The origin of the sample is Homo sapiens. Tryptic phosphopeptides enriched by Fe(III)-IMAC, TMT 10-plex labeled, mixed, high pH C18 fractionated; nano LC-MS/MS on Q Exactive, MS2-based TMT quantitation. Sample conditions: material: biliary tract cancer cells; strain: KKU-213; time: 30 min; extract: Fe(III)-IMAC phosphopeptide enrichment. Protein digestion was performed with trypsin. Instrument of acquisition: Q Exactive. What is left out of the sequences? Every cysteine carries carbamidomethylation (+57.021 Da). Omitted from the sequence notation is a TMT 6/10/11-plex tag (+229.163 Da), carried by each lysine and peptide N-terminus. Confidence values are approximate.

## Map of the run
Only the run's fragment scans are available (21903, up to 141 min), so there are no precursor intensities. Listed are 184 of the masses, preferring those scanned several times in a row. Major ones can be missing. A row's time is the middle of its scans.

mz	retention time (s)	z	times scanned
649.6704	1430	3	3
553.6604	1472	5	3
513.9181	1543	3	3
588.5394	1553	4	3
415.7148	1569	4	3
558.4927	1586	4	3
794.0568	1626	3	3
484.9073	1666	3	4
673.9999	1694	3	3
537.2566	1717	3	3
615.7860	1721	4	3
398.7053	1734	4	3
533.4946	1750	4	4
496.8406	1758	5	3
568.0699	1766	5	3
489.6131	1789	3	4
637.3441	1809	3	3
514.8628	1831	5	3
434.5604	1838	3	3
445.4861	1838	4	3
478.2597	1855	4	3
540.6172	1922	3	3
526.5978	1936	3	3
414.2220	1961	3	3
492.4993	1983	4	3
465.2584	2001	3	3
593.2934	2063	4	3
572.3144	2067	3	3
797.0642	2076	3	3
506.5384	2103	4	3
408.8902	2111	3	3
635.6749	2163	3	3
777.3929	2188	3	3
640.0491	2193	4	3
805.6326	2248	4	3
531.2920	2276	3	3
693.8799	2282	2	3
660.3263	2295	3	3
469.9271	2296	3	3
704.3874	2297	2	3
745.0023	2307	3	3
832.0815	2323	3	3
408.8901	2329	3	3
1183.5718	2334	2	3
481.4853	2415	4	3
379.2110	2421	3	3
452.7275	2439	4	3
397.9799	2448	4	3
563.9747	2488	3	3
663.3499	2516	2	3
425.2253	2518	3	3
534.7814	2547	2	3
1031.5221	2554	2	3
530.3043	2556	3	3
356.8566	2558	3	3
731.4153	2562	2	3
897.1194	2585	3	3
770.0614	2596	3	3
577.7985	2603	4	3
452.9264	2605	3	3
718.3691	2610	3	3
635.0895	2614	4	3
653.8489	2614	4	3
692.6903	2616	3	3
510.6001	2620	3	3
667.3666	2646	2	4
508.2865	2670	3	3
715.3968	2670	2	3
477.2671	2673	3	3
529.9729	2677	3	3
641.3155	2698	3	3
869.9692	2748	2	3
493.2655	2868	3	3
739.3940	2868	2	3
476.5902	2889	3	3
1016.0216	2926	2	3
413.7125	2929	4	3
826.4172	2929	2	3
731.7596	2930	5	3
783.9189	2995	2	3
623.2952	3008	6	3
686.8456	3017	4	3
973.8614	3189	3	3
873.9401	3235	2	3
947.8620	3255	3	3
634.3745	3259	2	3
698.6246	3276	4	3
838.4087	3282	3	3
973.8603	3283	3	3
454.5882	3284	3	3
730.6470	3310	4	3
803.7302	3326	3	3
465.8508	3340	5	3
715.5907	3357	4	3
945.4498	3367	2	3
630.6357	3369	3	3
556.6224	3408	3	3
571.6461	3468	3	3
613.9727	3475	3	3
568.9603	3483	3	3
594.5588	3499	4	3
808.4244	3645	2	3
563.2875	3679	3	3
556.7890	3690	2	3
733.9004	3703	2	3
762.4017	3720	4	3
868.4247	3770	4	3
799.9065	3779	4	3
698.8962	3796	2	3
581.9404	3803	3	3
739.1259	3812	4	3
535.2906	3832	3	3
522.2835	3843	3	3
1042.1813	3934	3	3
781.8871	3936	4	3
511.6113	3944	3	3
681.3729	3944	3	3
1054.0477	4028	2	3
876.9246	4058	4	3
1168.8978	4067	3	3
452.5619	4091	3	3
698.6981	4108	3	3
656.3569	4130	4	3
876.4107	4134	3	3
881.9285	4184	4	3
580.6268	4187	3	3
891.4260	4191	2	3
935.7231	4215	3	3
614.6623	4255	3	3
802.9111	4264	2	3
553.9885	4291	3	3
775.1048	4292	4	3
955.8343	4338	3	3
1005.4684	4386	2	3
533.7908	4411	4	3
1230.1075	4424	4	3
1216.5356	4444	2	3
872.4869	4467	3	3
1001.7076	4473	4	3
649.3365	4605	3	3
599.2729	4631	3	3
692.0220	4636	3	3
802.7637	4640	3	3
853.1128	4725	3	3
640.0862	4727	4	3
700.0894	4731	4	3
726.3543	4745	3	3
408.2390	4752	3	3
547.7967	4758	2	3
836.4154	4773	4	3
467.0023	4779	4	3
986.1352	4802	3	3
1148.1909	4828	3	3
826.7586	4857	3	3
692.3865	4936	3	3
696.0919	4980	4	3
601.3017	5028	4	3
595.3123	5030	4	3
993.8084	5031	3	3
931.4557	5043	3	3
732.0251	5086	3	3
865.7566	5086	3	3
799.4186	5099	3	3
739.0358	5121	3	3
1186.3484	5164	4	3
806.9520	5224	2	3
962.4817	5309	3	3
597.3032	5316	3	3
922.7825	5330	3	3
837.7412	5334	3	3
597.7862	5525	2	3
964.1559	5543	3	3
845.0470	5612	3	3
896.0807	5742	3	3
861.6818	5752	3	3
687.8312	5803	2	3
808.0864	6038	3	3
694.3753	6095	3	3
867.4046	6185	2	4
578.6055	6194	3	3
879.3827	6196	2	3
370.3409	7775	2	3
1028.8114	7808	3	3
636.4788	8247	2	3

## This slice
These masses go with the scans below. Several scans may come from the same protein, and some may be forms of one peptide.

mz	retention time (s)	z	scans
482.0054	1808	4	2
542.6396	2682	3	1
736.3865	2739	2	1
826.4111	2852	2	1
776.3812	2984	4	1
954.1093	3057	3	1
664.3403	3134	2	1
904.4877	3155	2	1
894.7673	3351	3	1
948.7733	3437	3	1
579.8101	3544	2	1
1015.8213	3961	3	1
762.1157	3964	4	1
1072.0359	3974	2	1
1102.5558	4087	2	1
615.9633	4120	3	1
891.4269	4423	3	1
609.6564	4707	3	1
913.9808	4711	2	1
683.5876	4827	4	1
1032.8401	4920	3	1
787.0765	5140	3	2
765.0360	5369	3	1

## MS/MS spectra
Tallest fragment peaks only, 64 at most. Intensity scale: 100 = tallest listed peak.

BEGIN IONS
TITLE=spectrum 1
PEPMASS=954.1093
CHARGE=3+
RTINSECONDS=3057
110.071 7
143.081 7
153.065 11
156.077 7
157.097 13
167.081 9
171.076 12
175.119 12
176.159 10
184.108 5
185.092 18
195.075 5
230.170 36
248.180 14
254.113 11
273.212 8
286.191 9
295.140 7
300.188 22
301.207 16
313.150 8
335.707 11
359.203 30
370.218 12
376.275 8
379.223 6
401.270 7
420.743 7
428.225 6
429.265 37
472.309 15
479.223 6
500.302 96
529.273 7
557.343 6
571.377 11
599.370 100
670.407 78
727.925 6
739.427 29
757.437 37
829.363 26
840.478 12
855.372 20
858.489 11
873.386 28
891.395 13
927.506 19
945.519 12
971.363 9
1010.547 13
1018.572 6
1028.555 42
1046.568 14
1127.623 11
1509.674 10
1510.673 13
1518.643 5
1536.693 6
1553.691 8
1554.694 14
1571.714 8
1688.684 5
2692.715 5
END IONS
ID: AQAVASTSTVPSPSQTM(ox)PSCTS(ph)PSR
Confidence in the match: 0.95
Source protein: AN1-type zinc finger protein 2B (ZFAND2B, Q8WV99)
Assignments: 175.12 [y1]; 359.20 [y3]; 971.36 [y8]; 301.21 [b1]; 429.27 [b2]; 500.30 [b3]; 599.37 [b4]; 670.41 [b5]; 757.44 [b6]; 858.49 [b7]; 945.52 [b8]; 1046.57 [b9]; 428.23 [y4-H3PO4]; 529.27 [y5-H3PO4]; 873.39 [y8-H3PO4]; 739.43 [b6-H2O]; 840.48 [b7-H2O]; 927.51 [b8-H2O]; 1028.56 [b9-H2O]; 1127.62 [b10-H2O]; 273.21 [a1]; 401.27 [a2]; 472.31 [a3]; 571.38 [a4]; 1018.57 [a9]; 157.10 [int. PS-CO]; 167.08 [int. PS-H2O]; 185.09 [int. PS]; 295.14 [int. PSQ-H2O]; 313.15 [int. PSQ]; 230.17 [intact tag]

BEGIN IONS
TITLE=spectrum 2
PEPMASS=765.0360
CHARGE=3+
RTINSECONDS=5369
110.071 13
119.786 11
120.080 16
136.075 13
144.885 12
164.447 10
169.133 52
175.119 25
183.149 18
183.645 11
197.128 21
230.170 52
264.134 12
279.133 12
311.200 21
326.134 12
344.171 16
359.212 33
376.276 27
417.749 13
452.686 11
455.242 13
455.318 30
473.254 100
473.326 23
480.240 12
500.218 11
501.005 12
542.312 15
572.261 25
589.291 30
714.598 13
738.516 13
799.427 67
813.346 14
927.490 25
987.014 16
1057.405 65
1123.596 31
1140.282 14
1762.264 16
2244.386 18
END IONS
ID: ENPY(ph)EDIPVQPLPMWR
Confidence in the match: 0.99
Source protein: DENN domain-containing protein 2C (DENND2C, Q68D51)
Assignments: 175.12 [y1]; 589.29 [y4]; 799.43 [y6]; 927.49 [y7]; 1123.60 [y9]; 359.21 [b1]; 473.25 [b2]; 1057.41 [b6]; 344.17 [y2-NH3]; 572.26 [y4-NH3]; 455.24 [b2-H2O]; 542.31 [a3]; 169.13 [int. PV-CO]; 197.13 [int. PV]; 136.08 [immonium Y]; 230.17 [intact tag]

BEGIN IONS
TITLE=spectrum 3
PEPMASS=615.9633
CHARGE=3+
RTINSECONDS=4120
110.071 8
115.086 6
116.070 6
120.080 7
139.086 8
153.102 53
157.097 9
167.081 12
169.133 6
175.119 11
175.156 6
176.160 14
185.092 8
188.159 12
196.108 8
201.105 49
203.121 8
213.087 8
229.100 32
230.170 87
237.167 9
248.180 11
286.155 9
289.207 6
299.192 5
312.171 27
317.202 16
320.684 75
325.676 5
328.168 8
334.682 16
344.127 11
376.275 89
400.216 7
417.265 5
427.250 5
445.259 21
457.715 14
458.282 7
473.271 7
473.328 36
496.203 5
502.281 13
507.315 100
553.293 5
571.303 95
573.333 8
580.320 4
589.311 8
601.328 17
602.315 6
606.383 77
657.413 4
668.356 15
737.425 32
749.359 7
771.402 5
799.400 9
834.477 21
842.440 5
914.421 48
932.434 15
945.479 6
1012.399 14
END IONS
ID: SQGS(ph)PMDPMVMK
Confidence in the match: 0.99
Source protein: AT-rich interactive domain-containing protein 1B (ARID1B, Q8NFD5)
Assignments: 376.28 [y1]; 507.32 [y2]; 606.38 [y3]; 737.43 [y4]; 834.48 [y5]; 317.20 [b1]; 445.26 [b2]; 502.28 [b3]; 1012.40 [b7]; 427.25 [b2-H2O]; 571.30 [b4-H3PO4]; 668.36 [b5-H3PO4]; 799.40 [b6-H3PO4]; 914.42 [b7-H3PO4]; 289.21 [a1]; 417.27 [a2]; 185.09 [int. DP-CO]; 201.11 [int. PM-CO]; 213.09 [int. DP]; 229.10 [int. PM]; 328.17 [int. PMV]; 344.13 [int. PMD]; 230.17 [intact tag]

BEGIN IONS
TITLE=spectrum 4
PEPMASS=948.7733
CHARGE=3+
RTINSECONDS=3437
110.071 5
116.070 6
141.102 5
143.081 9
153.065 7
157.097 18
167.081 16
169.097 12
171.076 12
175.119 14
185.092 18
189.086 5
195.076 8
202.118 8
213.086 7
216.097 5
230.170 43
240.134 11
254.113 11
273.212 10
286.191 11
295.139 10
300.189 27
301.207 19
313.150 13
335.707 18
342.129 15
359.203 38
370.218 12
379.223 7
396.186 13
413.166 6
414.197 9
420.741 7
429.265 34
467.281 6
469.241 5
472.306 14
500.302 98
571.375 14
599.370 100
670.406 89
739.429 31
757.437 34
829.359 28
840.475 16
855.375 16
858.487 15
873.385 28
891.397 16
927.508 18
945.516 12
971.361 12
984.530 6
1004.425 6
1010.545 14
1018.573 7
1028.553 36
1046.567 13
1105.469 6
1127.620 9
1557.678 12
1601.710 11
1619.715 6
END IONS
Against scan 1, the neutral mass is about 16.01 Da lighter. The peaks in common include that scan's b5, b6, b7, b8, b9, y1, y3 and y8.
ID: AQAVASTSTVPSPSQTMPSCTS(ph)PSR
Confidence in the match: 0.80
Other possibilities: AQAVASTSTVPSPSQTMPS(ph)CTSPSR (prob. 0.05); AQAVASTSTVPSPSQTMPSCT(ph)SPSR (prob. 0.05)
Positional isomers that this scan does not fully resolve.
Source protein: AN1-type zinc finger protein 2B (ZFAND2B, Q8WV99)
Assignments, assuming the first: 175.12 [y1]; 359.20 [y3]; 971.36 [y8]; 301.21 [b1]; 429.27 [b2]; 500.30 [b3]; 599.37 [b4]; 670.41 [b5]; 757.44 [b6]; 858.49 [b7]; 945.52 [b8]; 1046.57 [b9]; 873.39 [y8-H3PO4]; 1004.43 [y9-H3PO4]; 1105.47 [y10-H3PO4]; 1601.71 [y15-H3PO4]; 739.43 [b6-H2O]; 840.48 [b7-H2O]; 927.51 [b8-H2O]; 1028.55 [b9-H2O]; 1127.62 [b10-H2O]; 273.21 [a1]; 472.31 [a3]; 571.38 [a4]; 1018.57 [a9]; 157.10 [int. PS-CO]; 167.08 [int. PS-H2O]; 171.08 [int. ST-H2O]; 185.09 [int. PS]; 189.09 [int. ST]; 216.10 [int. SQ]; 295.14 [int. PSQ-H2O]; 313.15 [int. PSQ]; 414.20 [int. PSQT]; 230.17 [intact tag]

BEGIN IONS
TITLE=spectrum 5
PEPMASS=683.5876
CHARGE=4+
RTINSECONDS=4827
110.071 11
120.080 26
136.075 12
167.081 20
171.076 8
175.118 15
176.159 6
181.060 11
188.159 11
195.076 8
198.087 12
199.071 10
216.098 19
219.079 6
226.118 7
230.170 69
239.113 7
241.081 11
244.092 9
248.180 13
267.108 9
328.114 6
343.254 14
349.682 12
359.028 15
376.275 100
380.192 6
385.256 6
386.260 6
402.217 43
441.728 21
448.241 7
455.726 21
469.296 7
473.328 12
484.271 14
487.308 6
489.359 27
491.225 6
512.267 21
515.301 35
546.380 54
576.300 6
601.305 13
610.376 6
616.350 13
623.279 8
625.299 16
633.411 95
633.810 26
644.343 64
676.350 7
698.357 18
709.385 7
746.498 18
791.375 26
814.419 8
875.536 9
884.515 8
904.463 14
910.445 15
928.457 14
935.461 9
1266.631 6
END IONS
ID: GDLETS(ph)NLQDMQSQEISGLK
Confidence in the match: 0.50
Other possibilities: GDLET(ph)SNLQDMQSQEISGLK (prob. 0.45)
Positional isomers that this scan does not fully resolve.
Source protein: Centromere protein F (CENPF, P49454)
Assignments, assuming the first: 376.28 [y1]; 489.36 [y2]; 546.38 [y3]; 633.41 [y4]; 746.50 [y5]; 875.54 [y6]; 402.22 [b2]; 515.30 [b3]; 644.34 [b4]; 814.42 [b6-H3PO4]; 928.46 [b7-H3PO4]; 487.31 [a3]; 616.35 [a4]; 198.09 [int. QS-H2O]; 216.10 [int. QS]; 244.09 [int. QD]; 230.17 [intact tag]

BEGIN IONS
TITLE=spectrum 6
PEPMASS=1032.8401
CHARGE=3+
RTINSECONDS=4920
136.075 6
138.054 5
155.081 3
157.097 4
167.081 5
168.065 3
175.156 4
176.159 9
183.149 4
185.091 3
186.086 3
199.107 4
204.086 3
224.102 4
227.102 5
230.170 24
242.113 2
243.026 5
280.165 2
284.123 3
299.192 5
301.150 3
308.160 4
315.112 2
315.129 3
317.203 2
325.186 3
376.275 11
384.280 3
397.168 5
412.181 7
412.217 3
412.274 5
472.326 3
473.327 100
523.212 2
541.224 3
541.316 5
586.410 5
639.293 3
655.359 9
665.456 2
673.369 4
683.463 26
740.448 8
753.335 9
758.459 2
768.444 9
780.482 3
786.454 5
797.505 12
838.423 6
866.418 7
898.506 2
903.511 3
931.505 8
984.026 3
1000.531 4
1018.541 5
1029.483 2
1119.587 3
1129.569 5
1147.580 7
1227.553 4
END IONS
ID: S(ph)LENIYSEPEGQECGPSINPLPK
Confidence in the match: 0.99
Source protein: DENN domain-containing protein 2C (DENND2C, Q68D51)
Assignments: 376.28 [y1]; 473.33 [y2]; 586.41 [y3]; 683.46 [y4]; 797.51 [y5]; 397.17 [b1]; 639.29 [b3]; 753.34 [b4]; 866.42 [b5]; 1029.48 [b6]; 665.46 [y4-H2O]; 780.48 [y5-NH3]; 412.27 [b2-H3PO4]; 541.32 [b3-H3PO4]; 655.36 [b4-H3PO4]; 768.44 [b5-H3PO4]; 931.51 [b6-H3PO4]; 1018.54 [b7-H3PO4]; 1147.58 [b8-H3PO4]; 1227.55 [b8-H2O]; 838.42 [a5]; 155.08 [int. GP]; 157.10 [int. PS-CO]; 167.08 [int. PS-H2O]; 185.09 [int. PS]; 186.09 [int. GQ]; 199.11 [int. EP-CO]; 224.10 [int. GPS-H2O]; 227.10 [int. EP]; 242.11 [int. GPS]; 284.12 [int. PEG]; 315.11 [int. CGP]; 315.13 [int. EGQ]; 325.19 [int. INP]; 412.18 [int. PEGQ]; 412.22 [int. PSIN]; 541.22 [int. PEGQE]; 136.08 [immonium Y]; 230.17 [intact tag]

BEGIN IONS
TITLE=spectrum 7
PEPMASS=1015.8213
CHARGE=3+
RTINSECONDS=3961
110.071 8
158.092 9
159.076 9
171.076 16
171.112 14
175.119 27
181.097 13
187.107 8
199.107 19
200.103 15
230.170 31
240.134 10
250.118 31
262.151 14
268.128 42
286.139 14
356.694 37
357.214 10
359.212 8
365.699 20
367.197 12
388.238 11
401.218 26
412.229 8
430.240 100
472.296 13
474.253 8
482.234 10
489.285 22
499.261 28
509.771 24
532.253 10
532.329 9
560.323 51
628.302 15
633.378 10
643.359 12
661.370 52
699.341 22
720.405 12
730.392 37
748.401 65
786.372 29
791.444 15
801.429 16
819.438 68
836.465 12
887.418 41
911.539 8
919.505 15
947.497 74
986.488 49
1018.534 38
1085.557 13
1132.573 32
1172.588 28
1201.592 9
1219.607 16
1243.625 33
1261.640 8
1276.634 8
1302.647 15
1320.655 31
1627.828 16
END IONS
ID: GTTATSAQANSTPTSVASVVTSAES(ph)PASR
Confidence in the match: 0.99
Source protein: Transcriptional repressor p66-alpha (GATAD2A, Q86YP4)
Assignments: 175.12 [y1]; 262.15 [y2]; 430.24 [y4]; 388.24 [b2]; 489.29 [b3]; 560.32 [b4]; 661.37 [b5]; 748.40 [b6]; 819.44 [b7]; 947.50 [b8]; 1018.53 [b9]; 1132.57 [b10]; 1219.61 [b11]; 1320.66 [b12]; 158.09 [y1-NH3]; 412.23 [y4-H2O]; 499.26 [y5-H3PO4]; 628.30 [y6-H3PO4]; 699.34 [y7-H3PO4]; 786.37 [y8-H3PO4]; 887.42 [y9-H3PO4]; 986.49 [y10-H3PO4]; 1085.56 [y11-H3PO4]; 1172.59 [y12-H3PO4]; 1243.63 [y13-H3PO4]; 1627.83 [y17-H3PO4]; 643.36 [b5-H2O]; 730.39 [b6-H2O]; 801.43 [b7-H2O]; 1201.59 [b11-H2O]; 1302.65 [b12-H2O]; 532.33 [a4]; 633.38 [a5]; 720.41 [a6]; 791.44 [a7]; 919.51 [a8]; 159.08 [int. SA]; 171.11 [int. VA]; 181.10 [int. TP-H2O]; 187.11 [int. SV]; 199.11 [int. TP]; 200.10 [int. AQ]; 268.13 [int. STP-H2O]; 286.14 [int. STP]; 357.21 [int. VASV]; 230.17 [intact tag]

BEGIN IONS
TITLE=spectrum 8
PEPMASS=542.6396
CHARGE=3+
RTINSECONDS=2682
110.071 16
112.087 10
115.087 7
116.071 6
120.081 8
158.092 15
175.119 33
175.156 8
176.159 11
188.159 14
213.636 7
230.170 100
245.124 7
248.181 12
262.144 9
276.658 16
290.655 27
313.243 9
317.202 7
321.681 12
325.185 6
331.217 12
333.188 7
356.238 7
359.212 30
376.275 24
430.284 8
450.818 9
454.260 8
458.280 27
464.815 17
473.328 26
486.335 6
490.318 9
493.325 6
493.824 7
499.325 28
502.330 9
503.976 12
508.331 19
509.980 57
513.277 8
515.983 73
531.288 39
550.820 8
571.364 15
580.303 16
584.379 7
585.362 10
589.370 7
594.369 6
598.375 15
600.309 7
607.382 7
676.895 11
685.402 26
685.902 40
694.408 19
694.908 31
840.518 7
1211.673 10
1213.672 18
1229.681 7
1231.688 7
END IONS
ID: EVIKS(ph)PTASR
Confidence in the match: 0.99
Source protein: SAM and SH3 domain-containing protein 1 (SASH1, O94885)
Assignments: 175.12 [y1]; 333.19 [y3]; 531.29 [y5]; 359.21 [b1]; 458.28 [b2]; 571.36 [b3]; 464.82 [b4(2+)]; 158.09 [y1-NH3]; 245.12 [y2-NH3]; 513.28 [y5-H2O]; 600.31 [y6-H3PO4]; 585.36 [y9-H3PO4(2+)]; 499.33 [b5-H3PO4(2+)]; 598.38 [b7-H3PO4(2+)]; 331.22 [a1]; 430.28 [a2]; 509.98 [precursor-H3PO4(3+)]; 112.09 [immonium R-NH3]; 230.17 [intact tag]

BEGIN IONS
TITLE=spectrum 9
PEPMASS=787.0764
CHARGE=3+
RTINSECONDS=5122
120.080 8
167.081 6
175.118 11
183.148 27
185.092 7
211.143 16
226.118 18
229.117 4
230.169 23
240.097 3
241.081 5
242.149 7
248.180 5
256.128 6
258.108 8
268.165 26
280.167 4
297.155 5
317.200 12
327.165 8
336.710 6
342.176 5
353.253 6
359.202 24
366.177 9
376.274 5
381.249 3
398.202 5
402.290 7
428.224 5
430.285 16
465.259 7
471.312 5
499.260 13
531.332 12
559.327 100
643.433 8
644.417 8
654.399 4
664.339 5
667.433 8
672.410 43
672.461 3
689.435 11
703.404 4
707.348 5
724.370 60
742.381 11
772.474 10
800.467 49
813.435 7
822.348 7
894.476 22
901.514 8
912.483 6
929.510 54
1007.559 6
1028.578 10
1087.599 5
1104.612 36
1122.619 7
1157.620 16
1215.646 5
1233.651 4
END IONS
ID: SLELQEVEPLGLPQAS(ph)PSR
Confidence in the match: 0.99
Source protein: Enhancer of mRNA-decapping protein 4 (EDC4, Q6P2E9)
Assignments: 175.12 [y1]; 359.20 [y3]; 822.35 [y7]; 317.20 [b1]; 430.29 [b2]; 559.33 [b3]; 672.41 [b4]; 800.47 [b5]; 929.51 [b6]; 1028.58 [b7]; 1157.62 [b8]; 342.18 [y3-NH3]; 428.22 [y4-H3PO4]; 499.26 [y5-H3PO4]; 724.37 [y7-H3PO4]; 894.48 [y9-H3PO4]; 1007.56 [y10-H3PO4]; 1104.61 [y11-H3PO4]; 1233.65 [y12-H3PO4]; 654.40 [b4-H2O]; 912.48 [b6-NH3]; 402.29 [a2]; 531.33 [a3]; 644.42 [a4]; 772.47 [a5]; 901.51 [a6]; 167.08 [int. PS-H2O]; 183.15 [int. PL-CO]; 185.09 [int. PS]; 211.14 [int. PL]; 226.12 [int. PQ]; 229.12 [int. EV]; 240.10 [int. QE-H2O]; 242.15 [int. LQ]; 258.11 [int. QE]; 268.17 [int. PLG]; 297.16 [int. PQA]; 381.25 [int. PLGL]; 230.17 [intact tag]

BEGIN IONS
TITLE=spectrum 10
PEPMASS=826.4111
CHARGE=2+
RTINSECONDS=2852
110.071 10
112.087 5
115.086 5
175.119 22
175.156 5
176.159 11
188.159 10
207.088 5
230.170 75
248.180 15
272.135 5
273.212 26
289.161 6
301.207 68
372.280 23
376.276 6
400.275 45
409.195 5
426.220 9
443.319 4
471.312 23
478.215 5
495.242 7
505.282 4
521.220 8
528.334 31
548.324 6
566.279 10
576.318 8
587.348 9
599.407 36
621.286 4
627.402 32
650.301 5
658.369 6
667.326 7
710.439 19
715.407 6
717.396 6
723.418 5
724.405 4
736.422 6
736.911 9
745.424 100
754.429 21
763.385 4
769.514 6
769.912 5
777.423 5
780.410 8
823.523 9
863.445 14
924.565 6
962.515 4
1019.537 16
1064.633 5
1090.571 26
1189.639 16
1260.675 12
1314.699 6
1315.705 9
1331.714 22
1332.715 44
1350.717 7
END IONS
ID: AVAGVM(ox)ITAS(ph)HNR
Confidence in the match: 0.95
Source protein: Glucose 1,6-bisphosphate synthase (PGM2L1, Q6PCE3)
Assignments: 175.12 [y1]; 289.16 [y2]; 426.22 [y3]; 301.21 [b1]; 400.28 [b2]; 471.31 [b3]; 528.33 [b4]; 627.40 [b5]; 272.14 [y2-NH3]; 409.20 [y3-NH3]; 495.24 [y4-H3PO4]; 566.28 [y5-H3PO4]; 667.33 [y6-H3PO4]; 780.41 [y7-H3PO4]; 710.44 [b6-CH4SO]; 823.52 [b7-CH4SO]; 924.57 [b8-CH4SO]; 273.21 [a1]; 372.28 [a2]; 443.32 [a3]; 599.41 [a5]; 777.42 [precursor-H3PO4(2+)]; 110.07 [immonium H]; 112.09 [immonium R-NH3]; 230.17 [intact tag]

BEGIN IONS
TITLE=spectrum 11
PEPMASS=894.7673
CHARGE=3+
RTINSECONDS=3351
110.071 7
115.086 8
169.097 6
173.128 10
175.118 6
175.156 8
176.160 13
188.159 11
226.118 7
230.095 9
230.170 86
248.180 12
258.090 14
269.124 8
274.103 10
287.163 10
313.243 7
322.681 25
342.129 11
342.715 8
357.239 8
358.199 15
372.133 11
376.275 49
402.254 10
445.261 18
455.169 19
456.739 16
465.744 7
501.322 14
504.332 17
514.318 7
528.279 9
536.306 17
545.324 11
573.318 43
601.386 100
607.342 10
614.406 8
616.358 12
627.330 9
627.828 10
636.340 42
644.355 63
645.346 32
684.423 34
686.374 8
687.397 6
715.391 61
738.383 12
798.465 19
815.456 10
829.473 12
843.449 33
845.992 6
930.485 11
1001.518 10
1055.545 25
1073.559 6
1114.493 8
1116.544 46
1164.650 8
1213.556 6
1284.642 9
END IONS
ID: SQQAAQSADVSLNPCNT(ph)PQK
Confidence in the match: 0.99
Source protein: Centromere protein F (CENPF, P49454)
Assignments: 376.28 [y1]; 504.33 [y2]; 601.39 [y3]; 445.26 [b2]; 573.32 [b3]; 644.36 [b4]; 715.39 [b5]; 843.45 [b6]; 930.49 [b7]; 1001.52 [b8]; 1116.54 [b9]; 684.42 [y4-H3PO4]; 342.72 [y4-H3PO4(2+)]; 798.47 [y5-H3PO4]; 1055.55 [y7-H3PO4]; 528.28 [y7-H3PO4(2+)]; 627.33 [b4-NH3]; 1284.64 [b11-H2O]; 545.32 [a3]; 616.36 [a4]; 687.40 [a5]; 815.46 [a6]; 226.12 [int. PQ]; 230.10 [int. PC-CO]; 258.09 [int. PC]; 274.10 [int. SAD]; 372.13 [int. NPC]; 230.17 [intact tag]

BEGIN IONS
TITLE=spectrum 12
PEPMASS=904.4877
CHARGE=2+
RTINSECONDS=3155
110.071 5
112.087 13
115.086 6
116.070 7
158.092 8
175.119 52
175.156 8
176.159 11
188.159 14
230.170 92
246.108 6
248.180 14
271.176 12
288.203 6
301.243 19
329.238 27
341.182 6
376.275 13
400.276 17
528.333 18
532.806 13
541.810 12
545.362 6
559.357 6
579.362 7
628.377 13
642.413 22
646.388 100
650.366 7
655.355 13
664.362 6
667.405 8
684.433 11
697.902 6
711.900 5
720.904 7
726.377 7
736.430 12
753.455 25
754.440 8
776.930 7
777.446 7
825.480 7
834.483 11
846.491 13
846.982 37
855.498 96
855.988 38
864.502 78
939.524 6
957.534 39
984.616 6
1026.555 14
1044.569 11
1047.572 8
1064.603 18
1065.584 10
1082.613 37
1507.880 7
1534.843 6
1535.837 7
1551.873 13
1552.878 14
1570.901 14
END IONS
ID: VAQRS(ph)PVDSGTILR
Confidence in the match: 0.90
Other possibilities: VAQRSPVDS(ph)GTILR (prob. 0.10)
Positional isomers that this scan does not fully resolve.
Source protein: Centromere protein F (CENPF, P49454)
Assignments, assuming the first: 175.12 [y1]; 288.20 [y2]; 559.36 [y5]; 646.39 [y6]; 957.53 [y9]; 329.24 [b1]; 400.28 [b2]; 528.33 [b3]; 684.43 [b4]; 158.09 [y1-NH3]; 271.18 [y2-NH3]; 628.38 [y6-H2O]; 939.52 [y9-H2O]; 1026.56 [y10-H3PO4]; 667.41 [b4-NH3]; 753.46 [b5-H3PO4]; 1064.60 [b8-H3PO4]; 532.81 [b8-H3PO4(2+)]; 655.36 [b11-H3PO4(2+)]; 711.90 [b12-H3PO4(2+)]; 301.24 [a1]; 855.50 [precursor-H3PO4(2+)]; 246.11 [int. SGT]; 112.09 [immonium R-NH3]; 230.17 [intact tag]

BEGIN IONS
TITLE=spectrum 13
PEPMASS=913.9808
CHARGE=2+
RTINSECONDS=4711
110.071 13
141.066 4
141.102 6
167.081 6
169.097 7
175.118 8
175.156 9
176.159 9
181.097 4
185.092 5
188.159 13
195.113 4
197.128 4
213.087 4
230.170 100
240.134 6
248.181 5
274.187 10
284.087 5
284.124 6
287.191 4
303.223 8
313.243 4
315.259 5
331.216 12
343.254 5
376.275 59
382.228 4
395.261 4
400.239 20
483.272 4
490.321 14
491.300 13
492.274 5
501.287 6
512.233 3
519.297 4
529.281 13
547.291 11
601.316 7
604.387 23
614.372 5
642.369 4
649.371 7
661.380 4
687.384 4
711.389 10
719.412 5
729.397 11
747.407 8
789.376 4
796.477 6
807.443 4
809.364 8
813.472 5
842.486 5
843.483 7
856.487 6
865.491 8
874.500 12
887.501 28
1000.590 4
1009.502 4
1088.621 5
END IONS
ID: TS(ph)EISIPADLDK
Confidence in the match: 0.85
Other possibilities: TSEIS(ph)IPADLDK (prob. 0.15)
Positional isomers that this scan does not fully resolve.
Source protein: Utrophin (UTRN, P46939)
Assignments, assuming the first: 376.28 [y1]; 491.30 [y2]; 604.39 [y3]; 719.41 [y4]; 887.50 [y6]; 1000.59 [y7]; 331.22 [b1]; 400.24 [b2-H3PO4]; 529.28 [b3-H3PO4]; 642.37 [b4-H3PO4]; 729.40 [b5-H3PO4]; 809.36 [b5-H2O]; 842.49 [b6-H3PO4]; 303.22 [a1]; 284.12 [int. PAD]; 512.23 [int. PADLD]; 230.17 [intact tag]

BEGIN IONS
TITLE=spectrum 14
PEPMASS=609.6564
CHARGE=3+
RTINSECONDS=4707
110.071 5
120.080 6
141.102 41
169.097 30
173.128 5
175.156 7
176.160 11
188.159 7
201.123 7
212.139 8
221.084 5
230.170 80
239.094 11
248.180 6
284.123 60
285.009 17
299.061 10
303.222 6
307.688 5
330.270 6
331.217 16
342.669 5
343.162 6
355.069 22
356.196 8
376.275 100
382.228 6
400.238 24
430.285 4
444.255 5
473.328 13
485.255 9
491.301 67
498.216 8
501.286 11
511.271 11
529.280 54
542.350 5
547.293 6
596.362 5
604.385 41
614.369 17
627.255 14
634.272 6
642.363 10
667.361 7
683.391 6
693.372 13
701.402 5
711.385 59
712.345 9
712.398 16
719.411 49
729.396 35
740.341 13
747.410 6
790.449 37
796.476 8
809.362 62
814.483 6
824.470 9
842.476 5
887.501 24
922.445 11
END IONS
Same neutral mass as scan 13, in a different charge state and at about the same time. The peaks in common include scan 13's b1, y1, y2, y3, y4 and y6.
ID: TS(ph)EISIPADLDK
Confidence in the match: 0.98
Source protein: Utrophin (UTRN, P46939)
Assignments: 376.28 [y1]; 491.30 [y2]; 604.39 [y3]; 719.41 [y4]; 790.45 [y5]; 887.50 [y6]; 444.26 [y6(2+)]; 331.22 [b1]; 498.22 [b2]; 627.26 [b3]; 740.34 [b4]; 701.40 [y4-H2O]; 400.24 [b2-H3PO4]; 529.28 [b3-H3PO4]; 642.36 [b4-H3PO4]; 729.40 [b5-H3PO4]; 809.36 [b5-H2O]; 842.48 [b6-H3PO4]; 922.45 [b6-H2O]; 303.22 [a1]; 712.35 [a4]; 141.10 [int. PA-CO]; 169.10 [int. PA]; 173.13 [int. IS-CO]; 201.12 [int. IS]; 284.12 [int. PAD]; 230.17 [intact tag]

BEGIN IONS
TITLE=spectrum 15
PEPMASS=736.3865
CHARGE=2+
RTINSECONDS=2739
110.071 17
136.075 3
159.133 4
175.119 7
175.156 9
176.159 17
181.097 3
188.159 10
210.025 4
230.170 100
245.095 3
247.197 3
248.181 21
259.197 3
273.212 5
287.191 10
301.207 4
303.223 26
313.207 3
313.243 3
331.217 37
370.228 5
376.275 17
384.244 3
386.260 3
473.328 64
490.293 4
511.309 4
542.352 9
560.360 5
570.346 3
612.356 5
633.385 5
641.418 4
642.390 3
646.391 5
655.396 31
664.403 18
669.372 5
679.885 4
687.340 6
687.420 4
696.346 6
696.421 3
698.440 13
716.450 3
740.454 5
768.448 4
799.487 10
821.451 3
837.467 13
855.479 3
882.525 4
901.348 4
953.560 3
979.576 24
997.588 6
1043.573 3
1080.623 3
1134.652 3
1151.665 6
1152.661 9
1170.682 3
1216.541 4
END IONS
ID: no confident match

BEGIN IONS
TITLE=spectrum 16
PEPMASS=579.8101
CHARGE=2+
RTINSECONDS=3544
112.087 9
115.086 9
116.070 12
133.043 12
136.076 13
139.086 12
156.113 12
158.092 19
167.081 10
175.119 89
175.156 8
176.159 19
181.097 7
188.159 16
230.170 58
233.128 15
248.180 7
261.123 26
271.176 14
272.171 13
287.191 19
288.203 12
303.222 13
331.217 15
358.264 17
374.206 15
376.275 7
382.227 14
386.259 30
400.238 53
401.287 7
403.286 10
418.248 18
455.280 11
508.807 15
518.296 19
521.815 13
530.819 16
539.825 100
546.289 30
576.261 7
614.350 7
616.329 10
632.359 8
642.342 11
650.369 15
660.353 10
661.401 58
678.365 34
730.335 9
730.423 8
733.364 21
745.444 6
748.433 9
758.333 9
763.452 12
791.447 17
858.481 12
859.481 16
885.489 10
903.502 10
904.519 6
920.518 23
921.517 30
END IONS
ID: TS(ph)PYILR
Confidence in the match: 0.98
Source protein: Centromere protein F (CENPF, P49454)
Assignments: 175.12 [y1]; 288.20 [y2]; 401.29 [y3]; 661.40 [y5]; 331.22 [b1]; 758.33 [b4]; 158.09 [y1-NH3]; 271.18 [y2-NH3]; 730.42 [y6-H3PO4]; 400.24 [b2-H3PO4]; 660.35 [b4-H3PO4]; 303.22 [a1]; 730.34 [a4]; 530.82 [precursor-H3PO4(2+)]; 374.21 [int. PYI]; 112.09 [immonium R-NH3]; 136.08 [immonium Y]; 230.17 [intact tag]

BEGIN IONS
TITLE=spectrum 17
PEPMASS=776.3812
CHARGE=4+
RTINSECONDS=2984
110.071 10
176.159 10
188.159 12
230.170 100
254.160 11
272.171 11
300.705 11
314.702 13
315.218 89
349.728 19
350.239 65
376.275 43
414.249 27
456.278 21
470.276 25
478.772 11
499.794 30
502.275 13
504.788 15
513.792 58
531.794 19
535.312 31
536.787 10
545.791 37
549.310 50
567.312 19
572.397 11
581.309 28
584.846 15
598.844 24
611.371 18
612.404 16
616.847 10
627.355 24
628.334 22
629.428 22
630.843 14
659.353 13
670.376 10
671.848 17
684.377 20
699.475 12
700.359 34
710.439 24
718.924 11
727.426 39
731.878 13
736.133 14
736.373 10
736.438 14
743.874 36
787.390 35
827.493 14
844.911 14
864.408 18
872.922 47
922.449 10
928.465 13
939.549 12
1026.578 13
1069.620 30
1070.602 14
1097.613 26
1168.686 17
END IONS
ID: LREVM(ox)ESAVGNSSGSGQNEES(ph)PRK
Confidence in the match: 0.99
Source protein: F-box only protein 28 (FBXO28, Q9NVF7)
Assignments: 376.28 [y1]; 629.43 [y3]; 315.22 [y3(2+)]; 314.70 [b3(2+)]; 502.28 [b6(2+)]; 545.79 [b7(2+)]; 581.31 [b8(2+)]; 630.84 [b9(2+)]; 659.35 [b10(2+)]; 612.40 [y3-NH3]; 349.73 [y4-H3PO4(2+)]; 827.49 [y5-H3PO4]; 414.25 [y5-H3PO4(2+)]; 478.77 [y6-H3PO4(2+)]; 628.33 [y9-H3PO4(2+)]; 671.85 [y10-H3PO4(2+)]; 700.36 [y11-H3PO4(2+)]; 743.87 [y12-H3PO4(2+)]; 787.39 [y13-H3PO4(2+)]; 872.92 [y15-H3PO4(2+)]; 922.45 [y16-H3PO4(2+)]; 611.37 [b3-NH3]; 710.44 [b4-NH3]; 939.55 [b6-CH4SO]; 1026.58 [b7-CH4SO]; 536.79 [b7-H2O(2+)]; 1097.61 [b8-CH4SO]; 254.16 [int. PR]; 230.17 [intact tag]

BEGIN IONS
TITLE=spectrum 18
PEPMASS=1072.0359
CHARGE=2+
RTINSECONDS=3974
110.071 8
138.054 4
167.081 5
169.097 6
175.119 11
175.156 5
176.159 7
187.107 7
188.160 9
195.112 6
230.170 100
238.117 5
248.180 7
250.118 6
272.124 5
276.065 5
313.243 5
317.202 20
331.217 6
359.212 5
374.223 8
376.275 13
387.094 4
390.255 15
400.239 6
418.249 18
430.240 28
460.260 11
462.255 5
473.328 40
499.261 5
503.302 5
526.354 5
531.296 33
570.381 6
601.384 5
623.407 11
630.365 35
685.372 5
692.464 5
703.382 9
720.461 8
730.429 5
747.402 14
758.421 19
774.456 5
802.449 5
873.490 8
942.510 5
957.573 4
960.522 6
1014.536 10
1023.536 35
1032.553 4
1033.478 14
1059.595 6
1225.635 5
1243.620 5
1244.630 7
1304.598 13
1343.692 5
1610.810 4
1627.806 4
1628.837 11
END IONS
ID: STPTSVASVVTSAES(ph)PASR
Confidence in the match: 0.95
Source protein: Transcriptional repressor p66-alpha (GATAD2A, Q86YP4)
Assignments: 175.12 [y1]; 430.24 [y4]; 317.20 [b1]; 418.25 [b2]; 703.38 [b5]; 802.45 [b6]; 873.49 [b7]; 960.52 [b8]; 1059.60 [b9]; 499.26 [y5-H3PO4]; 1243.62 [y13-H3PO4]; 400.24 [b2-H2O]; 685.37 [b5-H2O]; 942.51 [b8-H2O]; 390.26 [a2]; 774.46 [a6]; 230.17 [intact tag]; 1244.63 [y13-H3PO4 13C]

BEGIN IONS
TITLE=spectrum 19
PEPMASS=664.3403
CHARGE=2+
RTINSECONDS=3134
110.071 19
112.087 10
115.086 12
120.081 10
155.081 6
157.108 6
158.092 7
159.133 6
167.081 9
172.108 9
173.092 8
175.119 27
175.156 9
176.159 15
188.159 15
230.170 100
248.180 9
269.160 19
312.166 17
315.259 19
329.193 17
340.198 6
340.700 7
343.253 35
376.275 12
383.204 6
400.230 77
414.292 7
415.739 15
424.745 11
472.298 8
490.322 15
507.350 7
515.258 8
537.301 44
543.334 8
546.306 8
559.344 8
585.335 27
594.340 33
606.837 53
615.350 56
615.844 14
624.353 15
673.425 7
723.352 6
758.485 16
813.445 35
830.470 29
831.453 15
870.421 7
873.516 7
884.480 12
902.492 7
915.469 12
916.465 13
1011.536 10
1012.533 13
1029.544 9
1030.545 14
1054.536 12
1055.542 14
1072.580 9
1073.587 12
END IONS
ID: LFS(ph)RDAPGR
Confidence in the match: 0.99
Source protein: Myelin basic protein (MBP, P02686)
Assignments: 175.12 [y1]; 329.19 [y3]; 400.23 [y4]; 515.26 [y5]; 343.25 [b1]; 490.32 [b2]; 157.11 [y1-H2O]; 158.09 [y1-NH3]; 312.17 [y3-NH3]; 383.20 [y4-NH3]; 559.34 [b3-H3PO4]; 830.47 [b5-H3PO4]; 415.74 [b5-H3PO4(2+)]; 315.26 [a1]; 615.35 [precursor-H3PO4(2+)]; 112.09 [immonium R-NH3]; 120.08 [immonium F]; 230.17 [intact tag]

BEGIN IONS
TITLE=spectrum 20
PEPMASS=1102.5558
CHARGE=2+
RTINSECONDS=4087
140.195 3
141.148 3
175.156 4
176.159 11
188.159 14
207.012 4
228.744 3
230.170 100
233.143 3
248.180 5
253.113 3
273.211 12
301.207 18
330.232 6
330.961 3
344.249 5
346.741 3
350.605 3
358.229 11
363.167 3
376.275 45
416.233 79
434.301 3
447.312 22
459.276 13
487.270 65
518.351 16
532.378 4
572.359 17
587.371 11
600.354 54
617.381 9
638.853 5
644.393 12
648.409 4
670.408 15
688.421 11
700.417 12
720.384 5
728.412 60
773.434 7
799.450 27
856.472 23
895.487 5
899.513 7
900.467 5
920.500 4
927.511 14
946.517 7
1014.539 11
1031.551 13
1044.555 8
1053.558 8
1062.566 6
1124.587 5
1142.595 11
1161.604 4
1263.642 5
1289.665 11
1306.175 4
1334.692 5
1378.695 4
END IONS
ID: ADALQAGASQFETS(ph)AAK
Confidence in the match: 0.85
Other possibilities: ADALQAGASQFET(ph)SAAK (prob. 0.10)
Positional isomers that this scan does not fully resolve.
Source protein: Vesicle-associated membrane protein 2 (VAMP2, P63027) (or a close relative)
Assignments, assuming the first: 376.28 [y1]; 447.31 [y2]; 518.35 [y3]; 301.21 [b1]; 416.23 [b2]; 487.27 [b3]; 600.35 [b4]; 728.41 [b5]; 799.45 [b6]; 856.47 [b7]; 927.51 [b8]; 1014.54 [b9]; 1142.60 [b10]; 1289.67 [b11]; 587.37 [y4-H3PO4]; 688.42 [y5-H3PO4]; 1124.59 [b10-H2O]; 273.21 [a1]; 459.28 [a3]; 572.36 [a4]; 700.42 [a5]; 899.51 [a8]; 1053.56 [precursor-H3PO4(2+)]; 363.17 [int. SQF]; 230.17 [intact tag]

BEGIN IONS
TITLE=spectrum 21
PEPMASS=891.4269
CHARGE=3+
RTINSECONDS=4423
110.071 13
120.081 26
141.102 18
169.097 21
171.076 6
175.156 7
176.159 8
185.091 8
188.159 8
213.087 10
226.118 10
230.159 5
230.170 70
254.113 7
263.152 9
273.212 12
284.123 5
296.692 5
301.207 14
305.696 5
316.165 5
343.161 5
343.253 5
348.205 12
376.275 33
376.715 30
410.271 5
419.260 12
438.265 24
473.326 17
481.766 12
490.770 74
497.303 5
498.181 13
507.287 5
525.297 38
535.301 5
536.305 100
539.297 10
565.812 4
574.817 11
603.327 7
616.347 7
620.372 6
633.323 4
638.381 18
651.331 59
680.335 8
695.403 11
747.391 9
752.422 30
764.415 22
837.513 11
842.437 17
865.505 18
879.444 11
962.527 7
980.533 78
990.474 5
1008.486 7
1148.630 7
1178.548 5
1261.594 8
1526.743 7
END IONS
ID: unknown

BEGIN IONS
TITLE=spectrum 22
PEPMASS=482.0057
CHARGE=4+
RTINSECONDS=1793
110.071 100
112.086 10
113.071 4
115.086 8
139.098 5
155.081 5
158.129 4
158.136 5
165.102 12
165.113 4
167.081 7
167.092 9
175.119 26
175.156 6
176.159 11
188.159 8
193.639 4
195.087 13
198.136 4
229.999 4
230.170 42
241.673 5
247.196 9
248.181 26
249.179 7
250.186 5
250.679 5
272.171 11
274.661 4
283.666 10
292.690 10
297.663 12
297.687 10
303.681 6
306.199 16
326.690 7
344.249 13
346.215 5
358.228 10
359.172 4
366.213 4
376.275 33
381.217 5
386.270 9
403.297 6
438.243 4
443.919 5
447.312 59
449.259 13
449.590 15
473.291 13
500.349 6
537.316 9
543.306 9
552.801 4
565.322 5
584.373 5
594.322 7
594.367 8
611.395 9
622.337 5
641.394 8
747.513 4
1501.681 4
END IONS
ID: unknown

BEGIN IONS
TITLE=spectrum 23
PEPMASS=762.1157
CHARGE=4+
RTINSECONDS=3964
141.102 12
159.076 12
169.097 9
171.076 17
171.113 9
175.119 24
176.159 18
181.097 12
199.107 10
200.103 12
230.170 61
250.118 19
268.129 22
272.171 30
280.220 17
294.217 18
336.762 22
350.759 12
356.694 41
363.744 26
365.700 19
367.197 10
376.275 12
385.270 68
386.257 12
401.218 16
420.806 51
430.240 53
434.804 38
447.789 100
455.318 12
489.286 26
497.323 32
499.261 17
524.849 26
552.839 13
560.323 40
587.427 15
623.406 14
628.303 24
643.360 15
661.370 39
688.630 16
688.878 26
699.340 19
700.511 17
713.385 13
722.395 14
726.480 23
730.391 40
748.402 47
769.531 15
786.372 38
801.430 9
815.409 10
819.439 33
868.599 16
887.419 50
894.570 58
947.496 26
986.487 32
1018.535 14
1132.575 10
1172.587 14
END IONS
The same neutral mass as scan 7, in a different charge state and at about the same time. Shared peaks include scan 7's b5, b6, b7, b8, b9, b10, y1 and y4.
ID: GTTATSAQANSTPTSVASVVTSAES(ph)PASR
Confidence in the match: 0.90
Source protein: Transcriptional repressor p66-alpha (GATAD2A, Q86YP4)
Assignments: 175.12 [y1]; 430.24 [y4]; 489.29 [b3]; 560.32 [b4]; 661.37 [b5]; 748.40 [b6]; 819.44 [b7]; 947.50 [b8]; 1018.54 [b9]; 1132.58 [b10]; 499.26 [y5-H3PO4]; 628.30 [y6-H3PO4]; 699.34 [y7-H3PO4]; 786.37 [y8-H3PO4]; 887.42 [y9-H3PO4]; 986.49 [y10-H3PO4]; 1172.59 [y12-H3PO4]; 643.36 [b5-H2O]; 730.39 [b6-H2O]; 801.43 [b7-H2O]; 230.17 [intact tag]

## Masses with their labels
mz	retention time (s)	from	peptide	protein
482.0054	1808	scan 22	unlabelled	-
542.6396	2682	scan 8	EVIKS(ph)PTASR	SASH1
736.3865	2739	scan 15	unlabelled	-
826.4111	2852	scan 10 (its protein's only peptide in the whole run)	AVAGVM(ox)ITAS(ph)HNR	PGM2L1 (rests on one peptide)
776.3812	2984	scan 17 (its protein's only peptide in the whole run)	LREVM(ox)ESAVGNSSGSGQNEES(ph)PRK	FBXO28 (rests on one peptide)
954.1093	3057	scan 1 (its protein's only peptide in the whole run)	AQAVASTSTVPSPSQTM(ox)PSCTS(ph)PSR	ZFAND2B (rests on one peptide)
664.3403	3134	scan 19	LFS(ph)RDAPGR	MBP
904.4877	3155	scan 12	VAQRS(ph)PVDSGTILR (site uncertain)	CENPF
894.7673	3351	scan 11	SQQAAQSADVSLNPCNT(ph)PQK	CENPF
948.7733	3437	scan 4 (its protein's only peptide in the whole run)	AQAVASTSTVPSPSQTMPSCTS(ph)PSR (site uncertain)	ZFAND2B (rests on one peptide)
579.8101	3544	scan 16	TS(ph)PYILR	CENPF
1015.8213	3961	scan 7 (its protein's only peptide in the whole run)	GTTATSAQANSTPTSVASVVTSAES(ph)PASR	GATAD2A (rests on one peptide)
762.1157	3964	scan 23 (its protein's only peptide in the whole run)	GTTATSAQANSTPTSVASVVTSAES(ph)PASR	GATAD2A (rests on one peptide)
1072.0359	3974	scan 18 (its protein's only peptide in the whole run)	STPTSVASVVTSAES(ph)PASR	GATAD2A (rests on one peptide)
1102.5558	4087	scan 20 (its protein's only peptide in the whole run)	ADALQAGASQFETS(ph)AAK (site uncertain)	VAMP2 (or a close relative) (rests on one peptide)
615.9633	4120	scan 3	SQGS(ph)PMDPMVMK	ARID1B
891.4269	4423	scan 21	unlabelled	-
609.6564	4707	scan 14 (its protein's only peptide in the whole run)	TS(ph)EISIPADLDK	UTRN (rests on one peptide)
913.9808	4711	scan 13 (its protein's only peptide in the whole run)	TS(ph)EISIPADLDK (site uncertain)	UTRN (rests on one peptide)
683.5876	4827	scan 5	GDLETS(ph)NLQDMQSQEISGLK (site uncertain)	CENPF
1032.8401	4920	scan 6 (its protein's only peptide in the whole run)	S(ph)LENIYSEPEGQECGPSINPLPK	DENND2C (rests on one peptide)
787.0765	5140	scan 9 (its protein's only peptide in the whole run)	SLELQEVEPLGLPQAS(ph)PSR	EDC4 (rests on one peptide)
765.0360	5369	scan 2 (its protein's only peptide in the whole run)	ENPY(ph)EDIPVQPLPMWR	DENND2C (rests on one peptide)

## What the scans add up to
- Scans 2 and 6: 2 peptides of DENN domain-containing protein 2C (DENND2C, Q68D51). These scans cover residues 190-212 and 319-334 of its 928 residues.
- Scans 5, 11, 12 and 16: 4 peptides of Centromere protein F (CENPF, P49454). These scans cover residues 128-147, 1243-1262, 2997-3003 and 3050-3063 of its 3114 residues.
- Scans 7, 18 and 23: 2 peptides of Transcriptional repressor p66-alpha (GATAD2A, Q86YP4). These scans cover residues 316-344 of its 633 residues.